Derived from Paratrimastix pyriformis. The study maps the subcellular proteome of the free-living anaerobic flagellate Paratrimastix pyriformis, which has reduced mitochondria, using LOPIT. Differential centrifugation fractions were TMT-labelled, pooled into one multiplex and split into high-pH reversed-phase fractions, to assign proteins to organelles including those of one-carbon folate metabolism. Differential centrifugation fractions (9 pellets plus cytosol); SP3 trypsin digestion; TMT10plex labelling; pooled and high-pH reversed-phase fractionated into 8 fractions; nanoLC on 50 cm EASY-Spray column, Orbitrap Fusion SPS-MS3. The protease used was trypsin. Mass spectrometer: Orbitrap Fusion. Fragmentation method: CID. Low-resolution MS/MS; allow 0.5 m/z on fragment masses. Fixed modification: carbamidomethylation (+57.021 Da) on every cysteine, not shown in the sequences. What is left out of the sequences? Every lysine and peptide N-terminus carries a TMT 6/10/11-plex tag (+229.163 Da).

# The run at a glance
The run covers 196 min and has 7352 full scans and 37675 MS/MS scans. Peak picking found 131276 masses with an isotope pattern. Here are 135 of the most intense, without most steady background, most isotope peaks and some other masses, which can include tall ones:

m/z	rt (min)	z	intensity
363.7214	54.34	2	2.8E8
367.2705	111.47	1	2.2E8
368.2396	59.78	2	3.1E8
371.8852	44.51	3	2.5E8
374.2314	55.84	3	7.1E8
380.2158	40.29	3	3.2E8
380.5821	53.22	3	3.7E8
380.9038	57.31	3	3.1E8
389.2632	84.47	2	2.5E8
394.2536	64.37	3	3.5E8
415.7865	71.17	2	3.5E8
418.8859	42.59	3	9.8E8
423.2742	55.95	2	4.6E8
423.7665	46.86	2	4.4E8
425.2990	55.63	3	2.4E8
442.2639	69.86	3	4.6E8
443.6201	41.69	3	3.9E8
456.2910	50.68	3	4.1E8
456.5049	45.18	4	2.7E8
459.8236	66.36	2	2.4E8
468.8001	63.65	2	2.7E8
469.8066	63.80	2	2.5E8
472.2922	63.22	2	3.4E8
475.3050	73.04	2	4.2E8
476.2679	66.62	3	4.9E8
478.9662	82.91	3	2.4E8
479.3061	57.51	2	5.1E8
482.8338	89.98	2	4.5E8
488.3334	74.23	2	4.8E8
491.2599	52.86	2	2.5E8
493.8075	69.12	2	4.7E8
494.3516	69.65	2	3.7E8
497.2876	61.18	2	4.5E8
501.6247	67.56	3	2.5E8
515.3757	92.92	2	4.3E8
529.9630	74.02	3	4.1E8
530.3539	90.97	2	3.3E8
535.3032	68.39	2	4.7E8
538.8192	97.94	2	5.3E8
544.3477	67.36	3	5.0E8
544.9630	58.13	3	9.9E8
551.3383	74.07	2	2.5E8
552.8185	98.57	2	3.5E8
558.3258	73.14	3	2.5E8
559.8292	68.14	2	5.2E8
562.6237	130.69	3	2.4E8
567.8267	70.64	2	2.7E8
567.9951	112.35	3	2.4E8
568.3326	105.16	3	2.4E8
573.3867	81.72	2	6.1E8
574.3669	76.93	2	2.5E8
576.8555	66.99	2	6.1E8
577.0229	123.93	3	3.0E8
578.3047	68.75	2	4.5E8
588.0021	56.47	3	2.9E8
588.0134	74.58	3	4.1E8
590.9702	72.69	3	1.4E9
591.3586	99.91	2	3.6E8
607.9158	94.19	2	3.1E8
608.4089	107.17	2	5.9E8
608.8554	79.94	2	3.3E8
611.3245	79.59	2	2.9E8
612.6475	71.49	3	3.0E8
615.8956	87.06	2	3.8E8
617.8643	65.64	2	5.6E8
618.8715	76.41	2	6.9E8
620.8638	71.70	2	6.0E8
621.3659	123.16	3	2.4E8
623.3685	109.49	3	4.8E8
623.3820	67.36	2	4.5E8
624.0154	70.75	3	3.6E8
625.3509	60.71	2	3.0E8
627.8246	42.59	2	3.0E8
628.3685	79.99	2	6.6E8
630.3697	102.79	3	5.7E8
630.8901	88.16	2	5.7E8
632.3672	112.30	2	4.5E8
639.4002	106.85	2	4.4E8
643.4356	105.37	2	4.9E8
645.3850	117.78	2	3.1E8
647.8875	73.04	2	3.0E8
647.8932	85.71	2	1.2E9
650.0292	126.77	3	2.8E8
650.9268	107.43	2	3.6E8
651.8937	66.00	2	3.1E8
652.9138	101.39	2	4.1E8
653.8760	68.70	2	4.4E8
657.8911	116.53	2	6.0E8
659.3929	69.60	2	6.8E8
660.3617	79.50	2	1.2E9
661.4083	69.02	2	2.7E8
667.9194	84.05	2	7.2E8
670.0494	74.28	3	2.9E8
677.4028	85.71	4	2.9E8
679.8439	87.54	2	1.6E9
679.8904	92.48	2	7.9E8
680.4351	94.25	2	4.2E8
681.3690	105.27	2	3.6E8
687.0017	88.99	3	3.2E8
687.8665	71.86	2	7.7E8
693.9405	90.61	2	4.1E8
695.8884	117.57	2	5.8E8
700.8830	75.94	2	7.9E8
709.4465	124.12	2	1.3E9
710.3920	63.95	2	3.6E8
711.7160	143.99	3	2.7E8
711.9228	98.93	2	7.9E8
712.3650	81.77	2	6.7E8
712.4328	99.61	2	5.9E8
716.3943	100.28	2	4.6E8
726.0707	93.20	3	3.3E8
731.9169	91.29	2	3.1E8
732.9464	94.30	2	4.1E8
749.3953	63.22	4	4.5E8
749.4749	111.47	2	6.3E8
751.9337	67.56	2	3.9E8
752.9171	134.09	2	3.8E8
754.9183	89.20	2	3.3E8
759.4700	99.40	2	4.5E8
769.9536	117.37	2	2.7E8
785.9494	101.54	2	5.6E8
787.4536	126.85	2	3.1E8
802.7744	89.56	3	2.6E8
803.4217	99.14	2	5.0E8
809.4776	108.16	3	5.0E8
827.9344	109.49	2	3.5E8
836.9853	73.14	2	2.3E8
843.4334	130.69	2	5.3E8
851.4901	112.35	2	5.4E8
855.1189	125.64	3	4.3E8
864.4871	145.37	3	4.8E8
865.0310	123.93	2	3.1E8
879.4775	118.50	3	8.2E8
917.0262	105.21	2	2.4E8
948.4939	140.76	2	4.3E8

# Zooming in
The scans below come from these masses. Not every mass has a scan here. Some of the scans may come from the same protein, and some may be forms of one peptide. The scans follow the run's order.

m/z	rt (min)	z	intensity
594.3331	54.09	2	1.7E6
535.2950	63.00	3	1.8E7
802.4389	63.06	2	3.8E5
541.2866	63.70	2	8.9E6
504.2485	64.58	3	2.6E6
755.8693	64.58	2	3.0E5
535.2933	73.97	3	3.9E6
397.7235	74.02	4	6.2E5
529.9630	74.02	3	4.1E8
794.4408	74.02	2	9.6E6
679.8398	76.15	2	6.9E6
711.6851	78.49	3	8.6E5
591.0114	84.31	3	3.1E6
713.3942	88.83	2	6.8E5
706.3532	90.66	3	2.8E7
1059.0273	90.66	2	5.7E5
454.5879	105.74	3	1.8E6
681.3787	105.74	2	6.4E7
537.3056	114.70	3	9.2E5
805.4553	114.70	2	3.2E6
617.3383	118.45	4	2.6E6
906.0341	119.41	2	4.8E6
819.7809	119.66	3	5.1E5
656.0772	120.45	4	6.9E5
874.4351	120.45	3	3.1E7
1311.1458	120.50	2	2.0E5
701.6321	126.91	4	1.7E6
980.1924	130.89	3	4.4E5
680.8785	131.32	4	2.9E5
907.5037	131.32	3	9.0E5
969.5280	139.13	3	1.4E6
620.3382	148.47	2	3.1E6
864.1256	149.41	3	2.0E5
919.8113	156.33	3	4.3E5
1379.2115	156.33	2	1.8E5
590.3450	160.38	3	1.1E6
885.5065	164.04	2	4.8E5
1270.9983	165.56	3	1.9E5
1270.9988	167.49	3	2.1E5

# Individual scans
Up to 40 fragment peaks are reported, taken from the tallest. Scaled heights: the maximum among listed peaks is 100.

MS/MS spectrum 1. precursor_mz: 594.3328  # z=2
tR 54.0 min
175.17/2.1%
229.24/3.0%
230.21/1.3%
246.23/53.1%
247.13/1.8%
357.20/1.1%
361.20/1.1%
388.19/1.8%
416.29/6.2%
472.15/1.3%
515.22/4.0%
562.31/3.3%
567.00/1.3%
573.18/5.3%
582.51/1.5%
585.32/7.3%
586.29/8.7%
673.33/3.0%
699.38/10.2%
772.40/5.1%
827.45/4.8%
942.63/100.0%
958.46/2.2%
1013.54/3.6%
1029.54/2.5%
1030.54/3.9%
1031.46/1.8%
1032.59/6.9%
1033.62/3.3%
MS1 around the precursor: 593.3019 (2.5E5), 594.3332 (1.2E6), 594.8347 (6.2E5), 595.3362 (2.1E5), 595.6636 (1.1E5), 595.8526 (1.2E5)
What each peak is:
y1: 175.17
y2-NH3: 229.24
y2: 246.23
y3: 361.20
a2: 388.19
b2: 416.29
y4-NH3: 472.15
b3: 515.22
b4: 586.29
y6: 673.33
b5: 699.38
y7: 772.40
b6: 827.45
b7: 942.63
b8: 1013.54
Call: GEVAIQDAR
Posterior probability: 0.99
Protein: Pyruvate, phosphate dikinase (PPDK, A0SNX6)

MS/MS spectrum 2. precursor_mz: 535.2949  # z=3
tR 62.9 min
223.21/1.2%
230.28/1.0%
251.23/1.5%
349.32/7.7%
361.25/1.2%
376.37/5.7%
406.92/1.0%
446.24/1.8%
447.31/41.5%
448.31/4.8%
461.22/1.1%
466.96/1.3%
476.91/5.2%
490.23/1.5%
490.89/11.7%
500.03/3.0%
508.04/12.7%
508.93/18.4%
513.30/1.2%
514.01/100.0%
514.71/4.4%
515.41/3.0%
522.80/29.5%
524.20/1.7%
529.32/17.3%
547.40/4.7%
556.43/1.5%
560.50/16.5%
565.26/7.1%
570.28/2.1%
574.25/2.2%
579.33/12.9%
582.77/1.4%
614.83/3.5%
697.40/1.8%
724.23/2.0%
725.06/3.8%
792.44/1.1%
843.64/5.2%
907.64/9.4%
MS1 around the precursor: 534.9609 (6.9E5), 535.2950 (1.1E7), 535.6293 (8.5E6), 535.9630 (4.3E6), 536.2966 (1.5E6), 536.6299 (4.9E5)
What each peak is:
y4++: 349.32
y1: 376.37
y2: 447.31
y2 isotope: 448.31
b7-H2O++: 514.01
b7++: 522.80
precursor-H2O+++: 529.32
y3: 560.50
b8-H2O++: 570.28
b3: 574.25
b8++: 579.33
b9++: 614.83
b5: 792.44
b6: 907.64
Call: ACLM(ox)ADHIAK
Posterior probability: 0.99
Protein: Pyruvate, phosphate dikinase (PPDK, A0SNX6)

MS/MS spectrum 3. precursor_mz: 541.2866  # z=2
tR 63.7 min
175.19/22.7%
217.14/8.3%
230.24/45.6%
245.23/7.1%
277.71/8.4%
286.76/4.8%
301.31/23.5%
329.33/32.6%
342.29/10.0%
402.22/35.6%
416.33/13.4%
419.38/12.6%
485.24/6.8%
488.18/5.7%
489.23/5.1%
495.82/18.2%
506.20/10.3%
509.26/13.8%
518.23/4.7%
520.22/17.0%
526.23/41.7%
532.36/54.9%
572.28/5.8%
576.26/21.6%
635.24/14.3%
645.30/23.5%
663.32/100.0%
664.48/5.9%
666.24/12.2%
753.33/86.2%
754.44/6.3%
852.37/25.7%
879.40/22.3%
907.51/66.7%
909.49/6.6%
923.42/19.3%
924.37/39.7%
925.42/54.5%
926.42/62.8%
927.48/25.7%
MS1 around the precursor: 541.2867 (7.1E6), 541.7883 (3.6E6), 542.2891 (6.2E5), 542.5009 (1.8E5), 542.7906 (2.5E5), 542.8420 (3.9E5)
What each peak is:
y1: 175.19
a1: 301.31
b1: 329.33
y3-NH3: 402.22
b2: 416.33
y3: 419.38
y4-H2O: 488.18
y4: 506.20
precursor-H2O++: 532.36
b3: 576.26
b4-H2O: 645.30
b4: 663.32
b4 isotope: 664.48
y5: 666.24
y6: 753.33
y6 isotope: 754.44
b6: 907.51
Call: VSCSPFR
Posterior probability: 0.99
Protein: Pyruvate, phosphate dikinase (PPDK, A0SNX6)

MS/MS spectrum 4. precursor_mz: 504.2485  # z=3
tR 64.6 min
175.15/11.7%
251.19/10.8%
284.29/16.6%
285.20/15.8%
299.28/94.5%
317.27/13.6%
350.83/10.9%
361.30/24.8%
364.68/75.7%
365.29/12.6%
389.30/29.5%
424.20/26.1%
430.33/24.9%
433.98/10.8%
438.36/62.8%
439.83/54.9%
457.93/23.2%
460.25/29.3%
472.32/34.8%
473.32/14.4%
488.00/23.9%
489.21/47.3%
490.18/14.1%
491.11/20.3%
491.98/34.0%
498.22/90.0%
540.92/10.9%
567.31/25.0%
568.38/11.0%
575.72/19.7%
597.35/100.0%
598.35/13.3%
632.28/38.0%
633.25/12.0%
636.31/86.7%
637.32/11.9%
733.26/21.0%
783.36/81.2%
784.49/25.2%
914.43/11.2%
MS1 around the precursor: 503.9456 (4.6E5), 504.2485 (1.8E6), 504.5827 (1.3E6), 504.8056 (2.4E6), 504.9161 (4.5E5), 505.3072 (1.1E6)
What each peak is:
y1: 175.15
b3++: 299.28
y3: 361.30
b4++: 364.68
b5++: 438.36
y7++: 457.93
b2: 460.25
y4: 489.21
y4 isotope: 490.18
precursor-H2O+++: 498.22
b7++: 575.72
b3: 597.35
b3 isotope: 598.35
y5: 636.31
y5 isotope: 637.32
y6: 783.36
y6 isotope: 784.49
y7: 914.43
Call: TEHMFFQGER
Posterior probability: 0.99
Protein: Pyruvate, phosphate dikinase (PPDK, A0SNX6)

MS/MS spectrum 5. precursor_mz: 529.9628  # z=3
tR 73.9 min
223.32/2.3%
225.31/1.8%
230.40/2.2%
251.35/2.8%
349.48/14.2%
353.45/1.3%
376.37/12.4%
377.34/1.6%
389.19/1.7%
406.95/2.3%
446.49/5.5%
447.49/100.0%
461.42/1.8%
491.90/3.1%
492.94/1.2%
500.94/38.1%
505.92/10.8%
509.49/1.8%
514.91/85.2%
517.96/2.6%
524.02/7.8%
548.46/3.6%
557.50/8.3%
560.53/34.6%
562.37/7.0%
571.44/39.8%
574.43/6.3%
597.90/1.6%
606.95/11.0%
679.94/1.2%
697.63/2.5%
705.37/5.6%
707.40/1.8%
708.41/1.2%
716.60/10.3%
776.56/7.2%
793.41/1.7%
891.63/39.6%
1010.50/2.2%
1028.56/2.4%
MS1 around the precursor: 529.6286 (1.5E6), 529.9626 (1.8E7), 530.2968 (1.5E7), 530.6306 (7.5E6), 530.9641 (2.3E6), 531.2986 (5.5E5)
Against scan 2, this peptide measures about 16.00 Da lighter. Recurring here: that scan's b3, y1, y2, y3 and y4++. Shifted by that mass, divided by the ion's charge: that scan's b5 to 776.56, b6 to 891.63, b7++ to 514.91, b8++ to 571.44, b9++ to 606.95.
What each peak is:
y4++: 349.48
y1: 376.37
y1 isotope: 377.34
y5++: 406.95
b6++: 446.49
y2: 447.49
b7-H2O++: 505.92
b7++: 514.91
b3-NH3: 557.50
y3: 560.53
b8-H2O++: 562.37
b8++: 571.44
b3: 574.43
b9++: 606.95
y4: 697.63
b4: 705.37
b5: 776.56
b6: 891.63
b7-H2O: 1010.50
b7: 1028.56
Call: ACLMADHIAK
Posterior probability: 0.99
Protein: Pyruvate, phosphate dikinase (PPDK, A0SNX6)

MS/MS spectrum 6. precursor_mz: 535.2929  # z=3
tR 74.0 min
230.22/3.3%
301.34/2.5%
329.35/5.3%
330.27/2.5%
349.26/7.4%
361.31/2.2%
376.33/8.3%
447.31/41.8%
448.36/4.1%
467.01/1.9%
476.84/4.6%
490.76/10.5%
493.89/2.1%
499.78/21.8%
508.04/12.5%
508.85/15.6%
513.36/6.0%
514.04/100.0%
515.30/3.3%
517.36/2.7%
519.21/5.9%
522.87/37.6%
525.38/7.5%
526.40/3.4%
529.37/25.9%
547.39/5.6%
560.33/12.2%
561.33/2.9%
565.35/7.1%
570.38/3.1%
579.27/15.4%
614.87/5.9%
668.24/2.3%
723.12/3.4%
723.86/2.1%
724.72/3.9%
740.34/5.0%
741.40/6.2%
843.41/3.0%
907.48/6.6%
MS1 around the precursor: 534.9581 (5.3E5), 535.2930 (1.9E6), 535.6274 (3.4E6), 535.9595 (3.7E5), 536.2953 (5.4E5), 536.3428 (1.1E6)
Same precursor as scan 2, but 11 min later. Recurring here: scan 2's b6, b7++, b8++, b9++, y1, y2, y3 and y4++.
What each peak is:
b1: 301.34
y4++: 349.26
y1: 376.33
y2: 447.31
y2 isotope: 448.36
b7-H2O++: 514.04
b7++: 522.87
precursor-H2O+++: 529.37
y3: 560.33
y3 isotope: 561.33
b8++: 579.27
b9++: 614.87
b6: 907.48
Call: ACLM(ox)ADHIAK
Posterior probability: 0.95
Protein: Pyruvate, phosphate dikinase (PPDK, A0SNX6)

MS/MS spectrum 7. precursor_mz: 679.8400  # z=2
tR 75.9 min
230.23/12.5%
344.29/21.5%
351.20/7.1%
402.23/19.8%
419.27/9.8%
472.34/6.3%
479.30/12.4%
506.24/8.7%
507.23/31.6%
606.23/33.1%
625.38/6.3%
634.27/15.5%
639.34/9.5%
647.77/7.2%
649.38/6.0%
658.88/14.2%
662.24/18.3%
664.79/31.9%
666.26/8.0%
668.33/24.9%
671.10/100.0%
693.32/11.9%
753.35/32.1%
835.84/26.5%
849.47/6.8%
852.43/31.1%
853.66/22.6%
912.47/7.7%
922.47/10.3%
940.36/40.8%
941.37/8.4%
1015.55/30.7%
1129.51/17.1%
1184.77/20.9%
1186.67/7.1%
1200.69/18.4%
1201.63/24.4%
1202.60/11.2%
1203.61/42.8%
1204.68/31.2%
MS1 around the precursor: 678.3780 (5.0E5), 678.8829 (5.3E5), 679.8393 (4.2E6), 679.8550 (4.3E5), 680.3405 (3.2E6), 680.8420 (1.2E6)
Compared with scan 3, this peptide measures about 277.11 Da heavier. The peaks in common include that scan's y3, y4, y5 and y6. Shifted by that mass: that scan's b1 to 606.23 (b3 here), b2 to 693.32 (b4 here), b4 to 940.36 (b6 here), b6 to 1184.77 (b8 here).
What each peak is:
b1: 344.29
y3-NH3: 402.23
y3: 419.27
a2: 479.30
y4: 506.24
b2: 507.23
b3: 606.23
y5-NH3: 649.38
y5: 666.26
precursor-H2O++: 671.10
b4: 693.32
y6: 753.35
y7: 852.43
a6: 912.47
b6-H2O: 922.47
b6: 940.36
b6 isotope: 941.37
y8: 1015.55
b8: 1184.77
Call: NYVSCSPFR
Posterior probability: 0.99
Protein: Pyruvate, phosphate dikinase (PPDK, A0SNX6)

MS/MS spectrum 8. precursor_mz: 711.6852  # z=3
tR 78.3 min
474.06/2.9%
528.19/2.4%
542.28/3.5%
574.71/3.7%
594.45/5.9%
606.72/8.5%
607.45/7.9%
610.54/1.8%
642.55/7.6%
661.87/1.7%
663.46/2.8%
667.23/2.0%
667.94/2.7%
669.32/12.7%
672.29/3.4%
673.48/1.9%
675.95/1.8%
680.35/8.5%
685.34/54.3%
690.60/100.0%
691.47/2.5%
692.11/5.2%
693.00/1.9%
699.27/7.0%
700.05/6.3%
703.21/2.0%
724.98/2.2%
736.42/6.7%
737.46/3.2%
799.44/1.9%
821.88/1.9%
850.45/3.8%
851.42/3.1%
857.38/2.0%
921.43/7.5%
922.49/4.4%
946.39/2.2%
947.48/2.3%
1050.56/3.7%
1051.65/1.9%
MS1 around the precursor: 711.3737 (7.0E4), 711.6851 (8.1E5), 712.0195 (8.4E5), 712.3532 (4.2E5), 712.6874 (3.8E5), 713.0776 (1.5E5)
What each peak is:
y10++: 594.45
b8++: 606.72
b9++: 642.55
y11++: 667.94
b4: 685.34
b10-H2O++: 690.60
b10++: 699.27
y12++: 724.98
y6: 736.42
y6 isotope: 737.46
b5: 799.44
y7: 850.45
y8: 921.43
y8 isotope: 922.49
y9: 1050.56
y9 isotope: 1051.65
Call: QLVDNM(ox)HEANPM(ox)LGFR
Posterior probability: 0.99
Protein: Pyruvate, phosphate dikinase (PPDK, A0SNX6)

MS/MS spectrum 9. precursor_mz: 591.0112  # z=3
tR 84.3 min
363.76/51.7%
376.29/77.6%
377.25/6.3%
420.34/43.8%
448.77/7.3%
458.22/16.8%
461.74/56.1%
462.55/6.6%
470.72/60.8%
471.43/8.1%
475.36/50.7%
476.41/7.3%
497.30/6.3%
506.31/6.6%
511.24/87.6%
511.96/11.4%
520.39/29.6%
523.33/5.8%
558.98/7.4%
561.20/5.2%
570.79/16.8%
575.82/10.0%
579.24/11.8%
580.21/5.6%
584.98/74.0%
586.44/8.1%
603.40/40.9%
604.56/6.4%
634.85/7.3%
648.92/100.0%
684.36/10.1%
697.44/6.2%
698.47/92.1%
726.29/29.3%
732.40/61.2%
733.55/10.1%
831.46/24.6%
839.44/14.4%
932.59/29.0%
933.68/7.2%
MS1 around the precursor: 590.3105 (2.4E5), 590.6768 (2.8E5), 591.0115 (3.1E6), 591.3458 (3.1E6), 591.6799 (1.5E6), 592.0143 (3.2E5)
What each peak is:
b4++: 363.76
y1: 376.29
y1 isotope: 377.25
b5++: 420.34
b2: 458.22
b6-H2O++: 461.74
b6++: 470.72
y2: 475.36
y2 isotope: 476.41
b7-H2O++: 511.24
b7++: 520.39
y7++: 523.33
a3: 561.20
b8-H2O++: 575.82
y3-NH3: 586.44
y3: 603.40
y3 isotope: 604.56
b9++: 648.92
b10++: 698.47
b4: 726.29
y4: 732.40
y4 isotope: 733.55
y5: 831.46
b5: 839.44
y6: 932.59
y6 isotope: 933.68
Call: EVMHITVEQVK
Posterior probability: 0.99
Protein: Pyruvate, phosphate dikinase (PPDK, A0SNX6)

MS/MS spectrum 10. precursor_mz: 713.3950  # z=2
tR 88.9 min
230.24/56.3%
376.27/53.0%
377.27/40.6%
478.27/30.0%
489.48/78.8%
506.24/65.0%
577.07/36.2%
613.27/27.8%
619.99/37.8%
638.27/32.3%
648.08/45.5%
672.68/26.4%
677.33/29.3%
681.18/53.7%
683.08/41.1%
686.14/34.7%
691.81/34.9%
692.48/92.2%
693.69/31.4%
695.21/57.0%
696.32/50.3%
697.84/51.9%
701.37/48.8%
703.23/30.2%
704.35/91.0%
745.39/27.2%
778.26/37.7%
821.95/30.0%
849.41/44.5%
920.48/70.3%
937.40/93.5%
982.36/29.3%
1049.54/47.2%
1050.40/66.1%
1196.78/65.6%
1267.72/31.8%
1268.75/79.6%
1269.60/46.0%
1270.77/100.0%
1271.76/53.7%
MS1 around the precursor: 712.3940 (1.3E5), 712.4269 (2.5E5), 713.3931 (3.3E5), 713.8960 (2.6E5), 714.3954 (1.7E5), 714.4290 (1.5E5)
What each peak is:
y1: 376.27
a2: 478.27
y2: 489.48
b2: 506.24
precursor-H2O++: 704.35
y4: 778.26
y5: 849.41
y6: 920.48
b6: 937.40
y7: 1049.54
b7: 1050.40
Call: FEAACELK
Posterior probability: 0.99
Protein: Pyruvate, phosphate dikinase (PPDK, A0SNX6)

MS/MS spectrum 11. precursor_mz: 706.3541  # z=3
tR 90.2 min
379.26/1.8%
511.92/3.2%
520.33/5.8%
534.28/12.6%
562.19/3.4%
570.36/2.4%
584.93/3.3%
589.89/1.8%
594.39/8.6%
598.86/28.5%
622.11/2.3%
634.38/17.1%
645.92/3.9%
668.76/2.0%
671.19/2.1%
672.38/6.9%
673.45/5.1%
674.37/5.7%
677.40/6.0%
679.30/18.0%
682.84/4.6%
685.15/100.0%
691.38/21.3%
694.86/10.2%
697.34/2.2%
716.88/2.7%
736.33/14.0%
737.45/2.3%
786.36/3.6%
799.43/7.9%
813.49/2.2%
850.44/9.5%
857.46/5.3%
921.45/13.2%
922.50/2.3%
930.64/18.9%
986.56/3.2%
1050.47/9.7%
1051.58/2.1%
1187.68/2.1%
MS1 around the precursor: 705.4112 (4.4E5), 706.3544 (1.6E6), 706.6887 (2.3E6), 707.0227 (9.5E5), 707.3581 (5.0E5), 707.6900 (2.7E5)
Relative to scan 8, this peptide measures about 15.99 Da lighter. Shared peaks include scan 8's b4, b5, y6, y7, y8, y9 and y10++. Shifted by that mass, divided by the ion's charge: that scan's b8++ to 598.86, b9++ to 634.38, b10++ to 691.38, y12++ to 716.88.
What each peak is:
y3: 379.26
b7++: 534.28
b3: 570.36
y10++: 594.39
b8++: 598.86
b9++: 634.38
b4: 685.15
b10++: 691.38
y12++: 716.88
y6: 736.33
y6 isotope: 737.45
b5: 799.43
b12++: 813.49
y7: 850.44
y8: 921.45
y8 isotope: 922.50
b6: 930.64
y9: 1050.47
y9 isotope: 1051.58
y10: 1187.68
Call: QLVDNMHEANPM(ox)LGFR
Posterior probability: 0.99
Protein: Pyruvate, phosphate dikinase (PPDK, A0SNX6)

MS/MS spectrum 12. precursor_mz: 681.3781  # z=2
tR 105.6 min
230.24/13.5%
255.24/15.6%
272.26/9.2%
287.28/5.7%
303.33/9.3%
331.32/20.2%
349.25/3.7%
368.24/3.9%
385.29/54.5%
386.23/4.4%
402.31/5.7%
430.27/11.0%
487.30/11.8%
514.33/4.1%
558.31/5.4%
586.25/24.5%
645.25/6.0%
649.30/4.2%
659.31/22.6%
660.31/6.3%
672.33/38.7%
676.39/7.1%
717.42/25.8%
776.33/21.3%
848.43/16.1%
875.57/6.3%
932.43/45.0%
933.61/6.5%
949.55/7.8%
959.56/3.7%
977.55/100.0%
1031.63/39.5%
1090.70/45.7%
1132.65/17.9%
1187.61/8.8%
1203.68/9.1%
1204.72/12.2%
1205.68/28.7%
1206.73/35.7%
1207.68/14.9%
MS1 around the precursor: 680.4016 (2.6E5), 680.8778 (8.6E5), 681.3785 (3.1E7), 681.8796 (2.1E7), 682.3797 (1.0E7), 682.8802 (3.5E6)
What each peak is:
y2-NH3: 255.24
y2: 272.26
a1: 303.33
b1: 331.32
y3-NH3: 368.24
y3: 385.29
y3 isotope: 386.23
a2: 402.31
b2: 430.27
b3: 487.30
y4: 514.33
a4: 558.31
b4: 586.25
y5: 645.25
precursor-H2O++: 672.33
b5: 717.42
y6: 776.33
b6: 848.43
y7: 875.57
y8: 932.43
y8 isotope: 933.61
a7: 949.55
b7-H2O: 959.56
b7: 977.55
y9: 1031.63
b8: 1090.70
b9: 1187.61
Call: TVGVMMELPR
Posterior probability: 0.99
Protein: Pyruvate, phosphate dikinase (PPDK, A0SNX6)

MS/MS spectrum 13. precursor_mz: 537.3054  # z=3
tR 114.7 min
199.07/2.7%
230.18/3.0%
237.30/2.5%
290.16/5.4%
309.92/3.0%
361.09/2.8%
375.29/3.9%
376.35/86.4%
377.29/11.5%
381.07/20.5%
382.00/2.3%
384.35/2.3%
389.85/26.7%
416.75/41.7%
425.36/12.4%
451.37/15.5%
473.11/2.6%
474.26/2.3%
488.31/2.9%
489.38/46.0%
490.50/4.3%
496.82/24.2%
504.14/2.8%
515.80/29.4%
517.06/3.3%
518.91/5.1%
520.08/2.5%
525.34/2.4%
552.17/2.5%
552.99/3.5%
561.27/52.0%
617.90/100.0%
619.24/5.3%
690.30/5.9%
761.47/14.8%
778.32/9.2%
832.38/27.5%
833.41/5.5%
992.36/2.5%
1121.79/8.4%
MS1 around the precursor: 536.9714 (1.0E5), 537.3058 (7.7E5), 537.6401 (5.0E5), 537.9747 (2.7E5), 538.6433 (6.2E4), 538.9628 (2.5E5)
Relative to scan 10, this peptide measures about 184.12 Da heavier. The peaks in common include that scan's y1, y2 and y4. Moved by the same mass: that scan's b2 to 690.30 (b4 here).
What each peak is:
y3++: 309.92
y1: 376.35
y1 isotope: 377.29
b5++: 381.07
y4++: 389.85
b6++: 416.75
y5++: 425.36
y2: 489.38
y2 isotope: 490.50
b7++: 496.82
y7++: 525.34
b8-H2O++: 552.17
b3 or b8++: 561.27
b9++: 617.90
b4: 690.30
b5: 761.47
y4: 778.32
b6: 832.38
b6 isotope: 833.41
b7: 992.36
Call: AIFEAACELK
Posterior probability: 0.99
Protein: Pyruvate, phosphate dikinase (PPDK, A0SNX6)

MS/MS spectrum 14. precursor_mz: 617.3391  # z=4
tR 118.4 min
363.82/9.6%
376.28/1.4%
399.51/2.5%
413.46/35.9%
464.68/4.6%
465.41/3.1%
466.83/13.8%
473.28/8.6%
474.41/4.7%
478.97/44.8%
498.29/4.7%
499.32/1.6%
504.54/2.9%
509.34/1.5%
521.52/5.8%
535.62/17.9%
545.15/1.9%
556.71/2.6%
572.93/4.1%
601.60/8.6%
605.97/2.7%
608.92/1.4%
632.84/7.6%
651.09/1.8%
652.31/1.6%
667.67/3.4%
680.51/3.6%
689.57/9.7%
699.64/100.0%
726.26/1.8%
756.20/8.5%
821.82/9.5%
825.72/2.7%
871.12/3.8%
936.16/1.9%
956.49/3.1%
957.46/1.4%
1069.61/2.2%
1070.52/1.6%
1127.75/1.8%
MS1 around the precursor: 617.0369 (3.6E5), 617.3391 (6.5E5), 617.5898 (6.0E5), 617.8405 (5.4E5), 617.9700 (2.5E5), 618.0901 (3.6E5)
What each peak is:
b4++: 363.82
b5++: 413.46
y10+++: 466.83
b6++: 478.97
b2: 498.29
b2 isotope: 499.32
y11+++: 504.54
b7++: 535.62
y8++: 601.60
b10++: 689.57
y10++: 699.64
y11++: 756.20
y12++: 821.82
y13++: 871.12
b6: 956.49
b6 isotope: 957.46
b7: 1069.61
b7 isotope: 1070.52
Call: MHVEVMIPVLAHEVEM(ox)K
Posterior probability: 0.99
Protein: Pyruvate, phosphate dikinase (PPDK, A0SNX6)

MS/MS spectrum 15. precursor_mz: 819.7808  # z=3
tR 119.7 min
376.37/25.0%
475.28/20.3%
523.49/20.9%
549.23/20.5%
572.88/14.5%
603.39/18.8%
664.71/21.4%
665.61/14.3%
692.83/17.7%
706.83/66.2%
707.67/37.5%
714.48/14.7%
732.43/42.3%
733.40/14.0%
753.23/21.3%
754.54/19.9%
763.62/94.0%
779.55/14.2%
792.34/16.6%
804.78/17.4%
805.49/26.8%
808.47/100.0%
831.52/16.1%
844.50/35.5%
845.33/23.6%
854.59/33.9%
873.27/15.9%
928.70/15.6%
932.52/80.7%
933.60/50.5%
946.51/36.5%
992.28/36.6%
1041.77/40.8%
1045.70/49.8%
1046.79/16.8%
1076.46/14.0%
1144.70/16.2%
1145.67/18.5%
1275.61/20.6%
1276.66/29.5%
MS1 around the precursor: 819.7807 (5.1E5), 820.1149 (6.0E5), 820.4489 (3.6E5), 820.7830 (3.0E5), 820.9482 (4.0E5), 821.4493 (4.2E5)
Compared with scan 9, this peptide measures about 686.31 Da heavier. Recurring here: scan 9's y1, y2, y3, y4, y5 and y6. Moved by the same mass, divided by the ion's charge: scan 9's b2 to 1144.70 (b8 here), b5++ to 763.62 (b11++ here), b9++ to 992.28 (b15++ here), b10++ to 1041.77 (b16++ here).
What each peak is:
y1: 376.37
y2: 475.28
y7++ or b7++: 523.49
b8++: 572.88
y3: 603.39
b10++ or y10++: 706.83
b4: 714.48
y4: 732.43
y4 isotope: 733.40
b11-H2O++: 754.54
b11++: 763.62
y5: 831.52
b13-H2O++: 854.59
y6: 932.52
y6 isotope: 933.60
b15++: 992.28
b16++: 1041.77
y7: 1045.70
y7 isotope: 1046.79
b8: 1144.70
b9: 1275.61
Call: DQIQMAEVMHITVEQVK
Posterior probability: 0.99
Protein: Pyruvate, phosphate dikinase (PPDK, A0SNX6)

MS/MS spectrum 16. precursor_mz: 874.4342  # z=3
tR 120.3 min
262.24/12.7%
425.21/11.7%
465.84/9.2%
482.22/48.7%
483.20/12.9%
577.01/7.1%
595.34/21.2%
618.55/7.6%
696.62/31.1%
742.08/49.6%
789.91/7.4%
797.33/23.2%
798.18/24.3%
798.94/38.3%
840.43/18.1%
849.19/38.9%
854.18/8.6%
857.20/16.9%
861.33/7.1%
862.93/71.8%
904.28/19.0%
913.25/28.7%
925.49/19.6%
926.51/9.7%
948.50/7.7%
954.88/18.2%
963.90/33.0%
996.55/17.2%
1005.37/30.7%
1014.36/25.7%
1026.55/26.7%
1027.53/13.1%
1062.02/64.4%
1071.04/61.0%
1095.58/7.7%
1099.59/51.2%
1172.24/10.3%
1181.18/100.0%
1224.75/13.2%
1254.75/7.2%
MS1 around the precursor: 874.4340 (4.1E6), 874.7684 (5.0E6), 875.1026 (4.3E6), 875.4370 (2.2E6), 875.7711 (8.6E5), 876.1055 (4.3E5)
What each peak is:
y2: 262.24
y3: 425.21
y4: 482.22
y4 isotope: 483.20
b8++: 577.01
y5: 595.34
b11++: 742.08
y7: 797.33
b12++: 798.18
b13++: 849.19
b5: 861.33
b14++: 913.25
y8: 925.49
y8 isotope: 926.51
b6: 948.50
b15++: 963.90
b16++: 1014.36
y9: 1026.55
y9 isotope: 1027.53
b17-H2O++ or b17-NH3++: 1062.02
b7: 1095.58
y11: 1254.75
Call: HAEFFSFGTNDLTQTTLGYSR
Posterior probability: 0.99
Protein: Pyruvate, phosphate dikinase (PPDK, A0SNX6)

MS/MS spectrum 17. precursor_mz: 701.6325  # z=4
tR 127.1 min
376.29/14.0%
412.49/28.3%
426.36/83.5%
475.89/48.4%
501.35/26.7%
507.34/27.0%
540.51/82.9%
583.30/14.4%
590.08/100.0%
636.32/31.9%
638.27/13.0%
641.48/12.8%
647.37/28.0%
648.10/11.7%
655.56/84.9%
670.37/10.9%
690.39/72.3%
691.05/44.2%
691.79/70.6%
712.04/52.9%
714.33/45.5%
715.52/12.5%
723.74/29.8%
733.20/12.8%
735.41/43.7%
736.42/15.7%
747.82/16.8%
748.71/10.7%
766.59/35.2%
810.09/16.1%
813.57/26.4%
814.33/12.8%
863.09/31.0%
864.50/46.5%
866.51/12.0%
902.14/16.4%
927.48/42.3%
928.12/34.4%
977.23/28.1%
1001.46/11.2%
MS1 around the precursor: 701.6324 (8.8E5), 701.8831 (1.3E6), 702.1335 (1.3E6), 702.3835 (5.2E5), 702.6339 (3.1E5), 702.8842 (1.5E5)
What each peak is:
y1: 376.29
b6++: 426.36
b7++: 475.89
y6++: 501.35
y2: 507.34
b8++: 540.51
b4: 583.30
b9++: 590.08
y3: 636.32
b10++: 655.56
b17+++: 690.39
y10++: 691.79
b11++: 712.04
b5: 714.33
b5 isotope: 715.52
y4: 735.41
y4 isotope: 736.42
y11++: 747.82
b19+++: 766.59
b13++: 810.09
y12++: 813.57
y13++: 863.09
y5: 864.50
b14++: 866.51
b15++: 902.14
y14++: 927.48
y15++: 977.23
y6: 1001.46
Call: PAANMHVEVMIPVLAHEVEMK
Posterior probability: 0.99
Protein: Pyruvate, phosphate dikinase (PPDK, A0SNX6)

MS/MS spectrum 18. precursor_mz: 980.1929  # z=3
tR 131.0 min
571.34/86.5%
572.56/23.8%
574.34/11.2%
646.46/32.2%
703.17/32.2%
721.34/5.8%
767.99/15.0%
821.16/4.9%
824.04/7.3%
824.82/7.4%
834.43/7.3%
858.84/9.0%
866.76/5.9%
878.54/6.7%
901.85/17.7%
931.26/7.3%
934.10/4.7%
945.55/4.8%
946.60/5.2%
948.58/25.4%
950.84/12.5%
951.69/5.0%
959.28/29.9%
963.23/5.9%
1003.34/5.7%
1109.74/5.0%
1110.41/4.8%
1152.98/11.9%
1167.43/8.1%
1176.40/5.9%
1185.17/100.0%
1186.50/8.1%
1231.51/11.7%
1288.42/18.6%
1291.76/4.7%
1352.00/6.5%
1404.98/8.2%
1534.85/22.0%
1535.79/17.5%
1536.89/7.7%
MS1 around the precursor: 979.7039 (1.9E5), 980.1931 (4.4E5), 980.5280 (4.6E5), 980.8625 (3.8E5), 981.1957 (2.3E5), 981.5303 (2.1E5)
What each peak is:
b3: 571.34
b9++: 646.46
b10++: 703.17
y6: 721.34
y11++: 767.99
y12++: 824.82
b18+++: 858.84
b13++: 866.76
b6: 878.54
b19+++: 901.85
b14++: 931.26
b20+++: 950.84
b15++: 1109.74
b16++: 1167.43
b17++: 1231.51
b9: 1291.76
b19++: 1352.00
b10: 1404.98
y11: 1534.85
y11 isotope: 1535.79
Call: LLDPPLHEFLPTEEKDQIQM(ox)A
Posterior probability: 0.99
Protein: Pyruvate, phosphate dikinase (PPDK, A0SNX6)

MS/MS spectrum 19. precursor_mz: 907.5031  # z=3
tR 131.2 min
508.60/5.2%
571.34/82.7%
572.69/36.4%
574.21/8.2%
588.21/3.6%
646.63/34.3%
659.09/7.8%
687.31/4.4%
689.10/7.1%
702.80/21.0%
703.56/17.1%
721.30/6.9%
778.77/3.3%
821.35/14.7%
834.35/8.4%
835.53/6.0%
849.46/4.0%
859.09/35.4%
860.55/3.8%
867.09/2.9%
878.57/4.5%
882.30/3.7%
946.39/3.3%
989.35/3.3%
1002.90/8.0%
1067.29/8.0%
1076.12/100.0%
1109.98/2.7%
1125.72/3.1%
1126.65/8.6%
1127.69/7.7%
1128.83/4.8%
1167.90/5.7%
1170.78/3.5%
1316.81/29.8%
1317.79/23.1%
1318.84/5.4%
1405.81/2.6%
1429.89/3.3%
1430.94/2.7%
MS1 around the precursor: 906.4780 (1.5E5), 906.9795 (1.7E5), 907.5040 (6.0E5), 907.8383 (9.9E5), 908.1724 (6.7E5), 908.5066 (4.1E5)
Relative to scan 18, this peptide measures about 218.07 Da lighter. Recurring here: scan 18's b3, b6, b9++, b10++, b15++ and b18+++. Moved by the same mass, divided by the ion's charge: that scan's y11 to 1316.81 (y9 here), y11++ to 659.09 (y9++ here).
What each peak is:
b7++: 508.60
b3: 571.34
b8++: 572.69
b9++: 646.63
y9++: 659.09
b10++: 702.80
b17+++: 821.35
b18+++: 859.09
b6: 878.57
b15++: 1109.98
b8-H2O: 1126.65
b8-H2O isotope: 1127.69
y9: 1316.81
y9 isotope: 1317.79
y10: 1429.89
y10 isotope: 1430.94
Call: LLDPPLHEFLPTEEKDQIQ
Posterior probability: 0.99
Protein: Pyruvate, phosphate dikinase (PPDK, A0SNX6)

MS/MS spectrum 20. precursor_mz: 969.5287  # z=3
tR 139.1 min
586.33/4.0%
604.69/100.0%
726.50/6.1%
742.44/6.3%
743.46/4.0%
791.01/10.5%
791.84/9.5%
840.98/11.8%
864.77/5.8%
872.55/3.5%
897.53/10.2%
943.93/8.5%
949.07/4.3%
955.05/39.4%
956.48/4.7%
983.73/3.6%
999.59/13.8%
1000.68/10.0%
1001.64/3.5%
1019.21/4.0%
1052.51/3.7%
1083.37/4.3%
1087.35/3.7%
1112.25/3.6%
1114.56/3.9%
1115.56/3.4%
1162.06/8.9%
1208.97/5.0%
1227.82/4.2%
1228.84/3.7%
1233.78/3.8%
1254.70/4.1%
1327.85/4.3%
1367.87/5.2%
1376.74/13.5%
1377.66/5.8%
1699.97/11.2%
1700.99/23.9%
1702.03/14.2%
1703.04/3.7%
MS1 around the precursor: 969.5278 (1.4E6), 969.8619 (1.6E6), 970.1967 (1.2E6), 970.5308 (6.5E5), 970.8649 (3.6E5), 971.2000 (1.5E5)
What each peak is:
y5: 586.33
b6++: 604.69
b8++: 726.50
y7: 742.44
b9++: 791.01
y9: 999.59
y9 isotope: 1000.68
b14++: 1083.37
y10: 1114.56
y10 isotope: 1115.56
y11: 1227.82
y11 isotope: 1228.84
y15: 1699.97
Call: NVYEKDPFQ(deam)VLDQEGVGQLIR
Posterior probability: 0.40
Not ruled out: N(deam)VYEKDPFQVLDQEGVGQLIR, 0.15; NVYEKDPFQVLDQ(deam)EGVGQLIR, 0.10; NVYEKDPFQVLDQEGVGQ(deam)LIR, 0.10
Protein: Pyruvate, phosphate dikinase (PPDK, A0SNX6), if the peptide is right

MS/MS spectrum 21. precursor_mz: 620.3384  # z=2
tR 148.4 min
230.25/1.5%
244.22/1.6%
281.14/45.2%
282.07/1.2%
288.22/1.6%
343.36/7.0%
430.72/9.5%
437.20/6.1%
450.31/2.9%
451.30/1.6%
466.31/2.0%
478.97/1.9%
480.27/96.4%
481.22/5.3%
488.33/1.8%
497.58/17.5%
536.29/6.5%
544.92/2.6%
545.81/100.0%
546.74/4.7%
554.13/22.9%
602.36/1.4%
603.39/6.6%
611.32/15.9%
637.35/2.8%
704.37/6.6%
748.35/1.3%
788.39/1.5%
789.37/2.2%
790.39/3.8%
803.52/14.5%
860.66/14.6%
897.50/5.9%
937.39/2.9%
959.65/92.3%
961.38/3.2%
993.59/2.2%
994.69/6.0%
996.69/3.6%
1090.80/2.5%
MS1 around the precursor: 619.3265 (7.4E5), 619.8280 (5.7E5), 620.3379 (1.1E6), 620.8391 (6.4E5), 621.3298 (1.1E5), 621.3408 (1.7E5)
What each peak is:
y2: 281.14
b1: 343.36
y4: 437.20
y5: 536.29
b3: 603.39
precursor-H2O++: 611.32
y6: 637.35
b4: 704.37
b5: 803.52
b6: 860.66
y8: 897.50
b7: 959.65
b8: 1090.80
Call: IPYTVGVMM
Posterior probability: 0.99
Protein: Pyruvate, phosphate dikinase (PPDK, A0SNX6)

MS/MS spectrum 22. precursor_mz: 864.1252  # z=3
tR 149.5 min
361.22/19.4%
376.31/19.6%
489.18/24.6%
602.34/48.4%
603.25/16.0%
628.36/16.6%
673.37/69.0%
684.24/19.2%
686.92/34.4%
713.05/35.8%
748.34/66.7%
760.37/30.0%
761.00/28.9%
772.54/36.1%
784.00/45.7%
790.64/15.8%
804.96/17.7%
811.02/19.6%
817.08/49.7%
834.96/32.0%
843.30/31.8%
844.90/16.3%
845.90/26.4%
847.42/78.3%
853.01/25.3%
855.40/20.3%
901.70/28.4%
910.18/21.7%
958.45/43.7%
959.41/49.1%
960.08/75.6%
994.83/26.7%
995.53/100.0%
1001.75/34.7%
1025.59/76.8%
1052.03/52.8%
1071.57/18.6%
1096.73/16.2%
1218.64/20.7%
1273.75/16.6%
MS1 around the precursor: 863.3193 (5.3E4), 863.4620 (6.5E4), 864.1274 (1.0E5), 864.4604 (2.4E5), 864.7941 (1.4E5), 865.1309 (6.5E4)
Against scan 1, this peptide measures about 1402.70 Da heavier. The peaks in common include scan 1's y3, y6 and y7.
What each peak is:
y3: 361.22
y4: 489.18
y5: 602.34
y5 isotope: 603.25
b11-H2O++: 628.36
y6: 673.37
b12++: 686.92
b13++: 760.37
y7: 772.54
b14++: 817.08
b15++: 845.90
y17++: 853.01
b16++: 910.18
y9: 958.45
b17++: 959.41
b19++: 1052.03
y10: 1071.57
y11: 1218.64
b11: 1273.75
Call: DIVTLDGGSGEVFLGEVAIQDAR
Posterior probability: 0.99
Protein: Pyruvate, phosphate dikinase (PPDK, A0SNX6)

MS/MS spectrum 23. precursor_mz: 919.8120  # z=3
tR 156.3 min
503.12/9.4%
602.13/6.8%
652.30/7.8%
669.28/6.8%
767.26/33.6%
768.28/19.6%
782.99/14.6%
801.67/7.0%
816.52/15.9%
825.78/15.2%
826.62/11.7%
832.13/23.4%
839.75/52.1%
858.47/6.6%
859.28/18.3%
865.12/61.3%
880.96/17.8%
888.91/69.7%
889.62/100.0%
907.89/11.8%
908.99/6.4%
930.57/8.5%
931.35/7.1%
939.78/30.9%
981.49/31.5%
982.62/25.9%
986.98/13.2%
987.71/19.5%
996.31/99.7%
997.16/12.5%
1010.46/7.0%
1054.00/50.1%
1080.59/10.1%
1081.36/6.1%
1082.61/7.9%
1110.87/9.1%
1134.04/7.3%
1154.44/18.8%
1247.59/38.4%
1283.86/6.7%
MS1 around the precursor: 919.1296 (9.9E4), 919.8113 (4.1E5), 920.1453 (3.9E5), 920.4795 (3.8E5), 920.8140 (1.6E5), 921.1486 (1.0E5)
What each peak is:
y7: 652.30
y8: 767.26
y8 isotope: 768.28
b13++: 782.99
b14++: 839.75
b15++: 888.91
b16-H2O++: 930.57
b16++: 939.78
y10: 981.49
b17++: 996.31
b18++: 1054.00
y11: 1080.59
b20++: 1110.87
b21++: 1154.44
b23++: 1247.59
Call: ITLPDGTHLGNTDIVTLDGGSGEVF
Posterior probability: 0.90
Protein: Pyruvate, phosphate dikinase (PPDK, A0SNX6)

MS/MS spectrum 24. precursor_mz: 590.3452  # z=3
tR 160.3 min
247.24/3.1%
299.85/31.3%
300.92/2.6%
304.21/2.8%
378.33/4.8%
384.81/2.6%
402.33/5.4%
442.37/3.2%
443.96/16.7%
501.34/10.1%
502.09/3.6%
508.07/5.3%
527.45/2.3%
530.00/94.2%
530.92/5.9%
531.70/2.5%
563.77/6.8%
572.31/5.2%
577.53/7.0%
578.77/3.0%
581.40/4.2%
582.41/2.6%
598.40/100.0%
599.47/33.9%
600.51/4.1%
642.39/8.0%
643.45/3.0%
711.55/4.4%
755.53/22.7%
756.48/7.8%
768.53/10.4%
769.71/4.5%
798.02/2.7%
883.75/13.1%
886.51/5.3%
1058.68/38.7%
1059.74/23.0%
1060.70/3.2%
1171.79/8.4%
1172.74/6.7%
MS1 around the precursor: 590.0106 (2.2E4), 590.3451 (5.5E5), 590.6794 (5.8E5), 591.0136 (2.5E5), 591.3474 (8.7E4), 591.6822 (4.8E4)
What each peak is:
y5++: 299.85
y7++: 384.81
y3: 402.33
y8++: 442.37
b6++: 443.96
y4: 501.34
y9++: 508.07
b3: 527.45
b8++: 530.00
b9-H2O++: 577.53
y5-NH3: 581.40
y5: 598.40
y5 isotope: 599.47
b4: 642.39
b4 isotope: 643.45
y6: 711.55
b5: 755.53
b5 isotope: 756.48
y7: 768.53
y7 isotope: 769.71
b13++: 798.02
y8: 883.75
b6: 886.51
b8: 1058.68
b8 isotope: 1059.74
b9: 1171.79
b9 isotope: 1172.74
Call: ALLDIMDGLPVNIR
Posterior probability: 0.50
Not ruled out: AILDIMDGLPVNIR, 0.50
Protein: Pyruvate, phosphate dikinase (PPDK, A0SNX6)

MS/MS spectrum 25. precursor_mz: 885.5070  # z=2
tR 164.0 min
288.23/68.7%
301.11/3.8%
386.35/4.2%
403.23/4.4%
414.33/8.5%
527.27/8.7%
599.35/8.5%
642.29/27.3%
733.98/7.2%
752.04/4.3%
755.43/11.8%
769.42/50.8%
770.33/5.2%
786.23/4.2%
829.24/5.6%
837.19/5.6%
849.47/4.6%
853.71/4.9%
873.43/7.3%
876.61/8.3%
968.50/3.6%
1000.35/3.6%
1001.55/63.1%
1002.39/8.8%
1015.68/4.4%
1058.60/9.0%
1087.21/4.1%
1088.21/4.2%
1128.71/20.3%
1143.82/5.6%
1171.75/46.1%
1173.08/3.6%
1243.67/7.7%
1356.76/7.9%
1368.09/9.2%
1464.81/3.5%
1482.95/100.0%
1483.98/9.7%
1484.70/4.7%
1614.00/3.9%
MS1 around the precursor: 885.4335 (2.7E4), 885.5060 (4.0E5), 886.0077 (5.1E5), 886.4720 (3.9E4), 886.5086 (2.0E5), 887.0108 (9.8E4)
What each peak is:
y2: 288.23
b1: 301.11
y3: 403.23
b2: 414.33
b3: 527.27
y5: 599.35
b4: 642.29
b5: 755.43
y7: 769.42
y7 isotope: 770.33
precursor-H2O++: 876.61
b7: 1001.55
b7 isotope: 1002.39
y9: 1015.68
b8: 1058.60
y10: 1128.71
a9: 1143.82
b9: 1171.75
y11: 1243.67
y12: 1356.76
b11: 1368.09
b12-H2O: 1464.81
b12: 1482.95
b12 isotope: 1483.98
Call: ALLDIMDGLPVN(deam)IR
Posterior probability: 0.50
Not ruled out: AILDIMDGLPVN(deam)IR, 0.50
Protein: Pyruvate, phosphate dikinase (PPDK, A0SNX6)

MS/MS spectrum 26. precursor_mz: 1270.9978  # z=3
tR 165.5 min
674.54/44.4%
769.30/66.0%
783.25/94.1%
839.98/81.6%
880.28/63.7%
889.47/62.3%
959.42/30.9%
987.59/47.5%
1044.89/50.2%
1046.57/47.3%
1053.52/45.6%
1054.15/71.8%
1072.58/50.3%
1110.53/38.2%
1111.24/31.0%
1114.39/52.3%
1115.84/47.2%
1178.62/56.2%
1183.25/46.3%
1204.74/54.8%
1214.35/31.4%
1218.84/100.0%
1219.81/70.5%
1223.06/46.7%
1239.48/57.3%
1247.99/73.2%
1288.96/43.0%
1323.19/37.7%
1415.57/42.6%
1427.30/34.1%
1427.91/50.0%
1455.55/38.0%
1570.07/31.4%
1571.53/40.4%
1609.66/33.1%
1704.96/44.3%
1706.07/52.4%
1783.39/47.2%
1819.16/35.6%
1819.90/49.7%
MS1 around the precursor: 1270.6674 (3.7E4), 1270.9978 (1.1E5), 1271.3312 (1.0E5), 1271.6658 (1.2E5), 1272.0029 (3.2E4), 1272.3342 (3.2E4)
Against scan 23, the neutral mass is about 1053.56 Da heavier. The peaks in common include scan 23's b14++, b18++, b20++ and b23++.
What each peak is:
b5: 769.30
b14++: 839.98
b15++: 889.47
b18++: 1054.15
b20++: 1111.24
b22++: 1183.25
y11: 1218.84
y11 isotope: 1219.81
b23++: 1247.99
b26++: 1427.30
b29++: 1570.07
y17: 1704.96
y17 isotope: 1706.07
b33++: 1783.39
b34++: 1819.16
y18: 1819.90
Call: ITLPDGTHLGN(deam)TDIVTLDGGSGEVFLGEVAIQDAR
Posterior probability: 0.75
Protein: Pyruvate, phosphate dikinase (PPDK, A0SNX6), if the peptide is right

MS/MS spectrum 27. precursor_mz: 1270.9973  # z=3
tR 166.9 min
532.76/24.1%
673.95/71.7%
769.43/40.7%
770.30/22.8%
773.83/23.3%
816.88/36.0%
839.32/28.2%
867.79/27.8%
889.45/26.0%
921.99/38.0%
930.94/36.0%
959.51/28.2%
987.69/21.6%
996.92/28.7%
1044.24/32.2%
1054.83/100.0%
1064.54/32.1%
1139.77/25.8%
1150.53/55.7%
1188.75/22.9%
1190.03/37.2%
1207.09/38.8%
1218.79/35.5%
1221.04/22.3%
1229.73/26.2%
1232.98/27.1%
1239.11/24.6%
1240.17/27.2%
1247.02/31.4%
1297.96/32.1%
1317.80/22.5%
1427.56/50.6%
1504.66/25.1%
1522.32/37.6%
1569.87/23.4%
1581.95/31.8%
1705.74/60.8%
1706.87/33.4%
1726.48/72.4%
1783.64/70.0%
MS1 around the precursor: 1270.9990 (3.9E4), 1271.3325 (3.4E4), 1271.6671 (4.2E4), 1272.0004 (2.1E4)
What each peak is:
b8++: 532.76
b5: 769.43
b5 isotope: 770.30
b14++: 839.32
b15++: 889.45
y9: 959.51
b8: 1064.54
b23++: 1247.02
y26++: 1317.80
y14: 1504.66
y17: 1705.74
y17 isotope: 1706.87
b33++: 1783.64
Call: ITLPDGTHLGNTDIVTLDGGSGEVFLGEVAIQ(deam)DAR
Posterior probability: 0.35
Not ruled out: ITLPDGTHLGNTDIVTLDGGSGEVFLGEVAIQDAR selected as M+1, 0.15; ITLPDGTHLGN(deam)TDIVTLDGGSGEVFLGEVAIQDAR, 0.10
Protein: Pyruvate, phosphate dikinase (PPDK, A0SNX6), if the peptide is right

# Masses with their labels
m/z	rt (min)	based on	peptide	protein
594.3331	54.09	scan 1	GEVAIQDAR	PPDK
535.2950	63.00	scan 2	ACLM(ox)ADHIAK	PPDK
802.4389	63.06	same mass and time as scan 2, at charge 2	ACLM(ox)ADHIAK	PPDK
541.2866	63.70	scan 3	VSCSPFR	PPDK
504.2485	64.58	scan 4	TEHMFFQGER	PPDK
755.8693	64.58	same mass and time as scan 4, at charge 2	TEHMFFQGER	PPDK
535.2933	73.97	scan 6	ACLM(ox)ADHIAK	PPDK
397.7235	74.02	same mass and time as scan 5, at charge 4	ACLMADHIAK	PPDK
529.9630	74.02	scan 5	ACLMADHIAK	PPDK
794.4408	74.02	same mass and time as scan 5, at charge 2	ACLMADHIAK	PPDK
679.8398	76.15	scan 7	NYVSCSPFR	PPDK
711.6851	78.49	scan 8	QLVDNM(ox)HEANPM(ox)LGFR	PPDK
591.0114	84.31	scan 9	EVMHITVEQVK	PPDK
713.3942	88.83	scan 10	FEAACELK	PPDK
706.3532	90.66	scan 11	QLVDNMHEANPM(ox)LGFR	PPDK
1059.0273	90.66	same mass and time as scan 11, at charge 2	QLVDNMHEANPM(ox)LGFR	PPDK
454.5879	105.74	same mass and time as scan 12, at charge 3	TVGVMMELPR	PPDK
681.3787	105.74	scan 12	TVGVMMELPR	PPDK
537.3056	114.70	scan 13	AIFEAACELK	PPDK
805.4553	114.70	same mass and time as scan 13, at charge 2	AIFEAACELK	PPDK
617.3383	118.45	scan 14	MHVEVMIPVLAHEVEM(ox)K	PPDK
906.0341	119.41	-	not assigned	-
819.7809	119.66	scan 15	DQIQMAEVMHITVEQVK	PPDK
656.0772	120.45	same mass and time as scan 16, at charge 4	HAEFFSFGTNDLTQTTLGYSR	PPDK
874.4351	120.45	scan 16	HAEFFSFGTNDLTQTTLGYSR	PPDK
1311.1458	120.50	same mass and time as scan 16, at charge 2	HAEFFSFGTNDLTQTTLGYSR	PPDK
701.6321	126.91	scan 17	PAANMHVEVMIPVLAHEVEMK	PPDK
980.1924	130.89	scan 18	LLDPPLHEFLPTEEKDQIQM(ox)A	PPDK
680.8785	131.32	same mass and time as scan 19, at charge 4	LLDPPLHEFLPTEEKDQIQ	PPDK
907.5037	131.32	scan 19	LLDPPLHEFLPTEEKDQIQ	PPDK
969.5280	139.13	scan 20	NVYEKDPFQ(deam)VLDQEGVGQLIR (only a guess)	PPDK, if the peptide is right
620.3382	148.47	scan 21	IPYTVGVMM	PPDK
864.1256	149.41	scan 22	DIVTLDGGSGEVFLGEVAIQDAR	PPDK
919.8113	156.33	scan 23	ITLPDGTHLGNTDIVTLDGGSGEVF	PPDK
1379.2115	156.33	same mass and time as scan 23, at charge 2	ITLPDGTHLGNTDIVTLDGGSGEVF	PPDK
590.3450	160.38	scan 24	ALLDIMDGLPVNIR (I or L uncertain)	PPDK
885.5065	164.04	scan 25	ALLDIMDGLPVN(deam)IR (I or L uncertain)	PPDK
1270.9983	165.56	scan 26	ITLPDGTHLGN(deam)TDIVTLDGGSGEVFLGEVAIQDAR (uncertain)	PPDK, if the peptide is right
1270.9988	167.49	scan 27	ITLPDGTHLGNTDIVTLDGGSGEVFLGEVAIQ(deam)DAR (only a guess)	PPDK, if the peptide is right

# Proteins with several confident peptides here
- Scans 1, 2, 3, 4, 5, 6, 7, 8, 9, 10, 11, 12, 13, 14, 15, 16, 17, 18, 19, 21, 22, 23, 24 and 25: 20 peptides of Pyruvate, phosphate dikinase (PPDK, A0SNX6). These scans cover residues 477-511, 557-566, 599-660, 678-687, 691-711, 732-775 and 846-854 of its 878 residues. Scans 20, 26 and 27 may belong here too.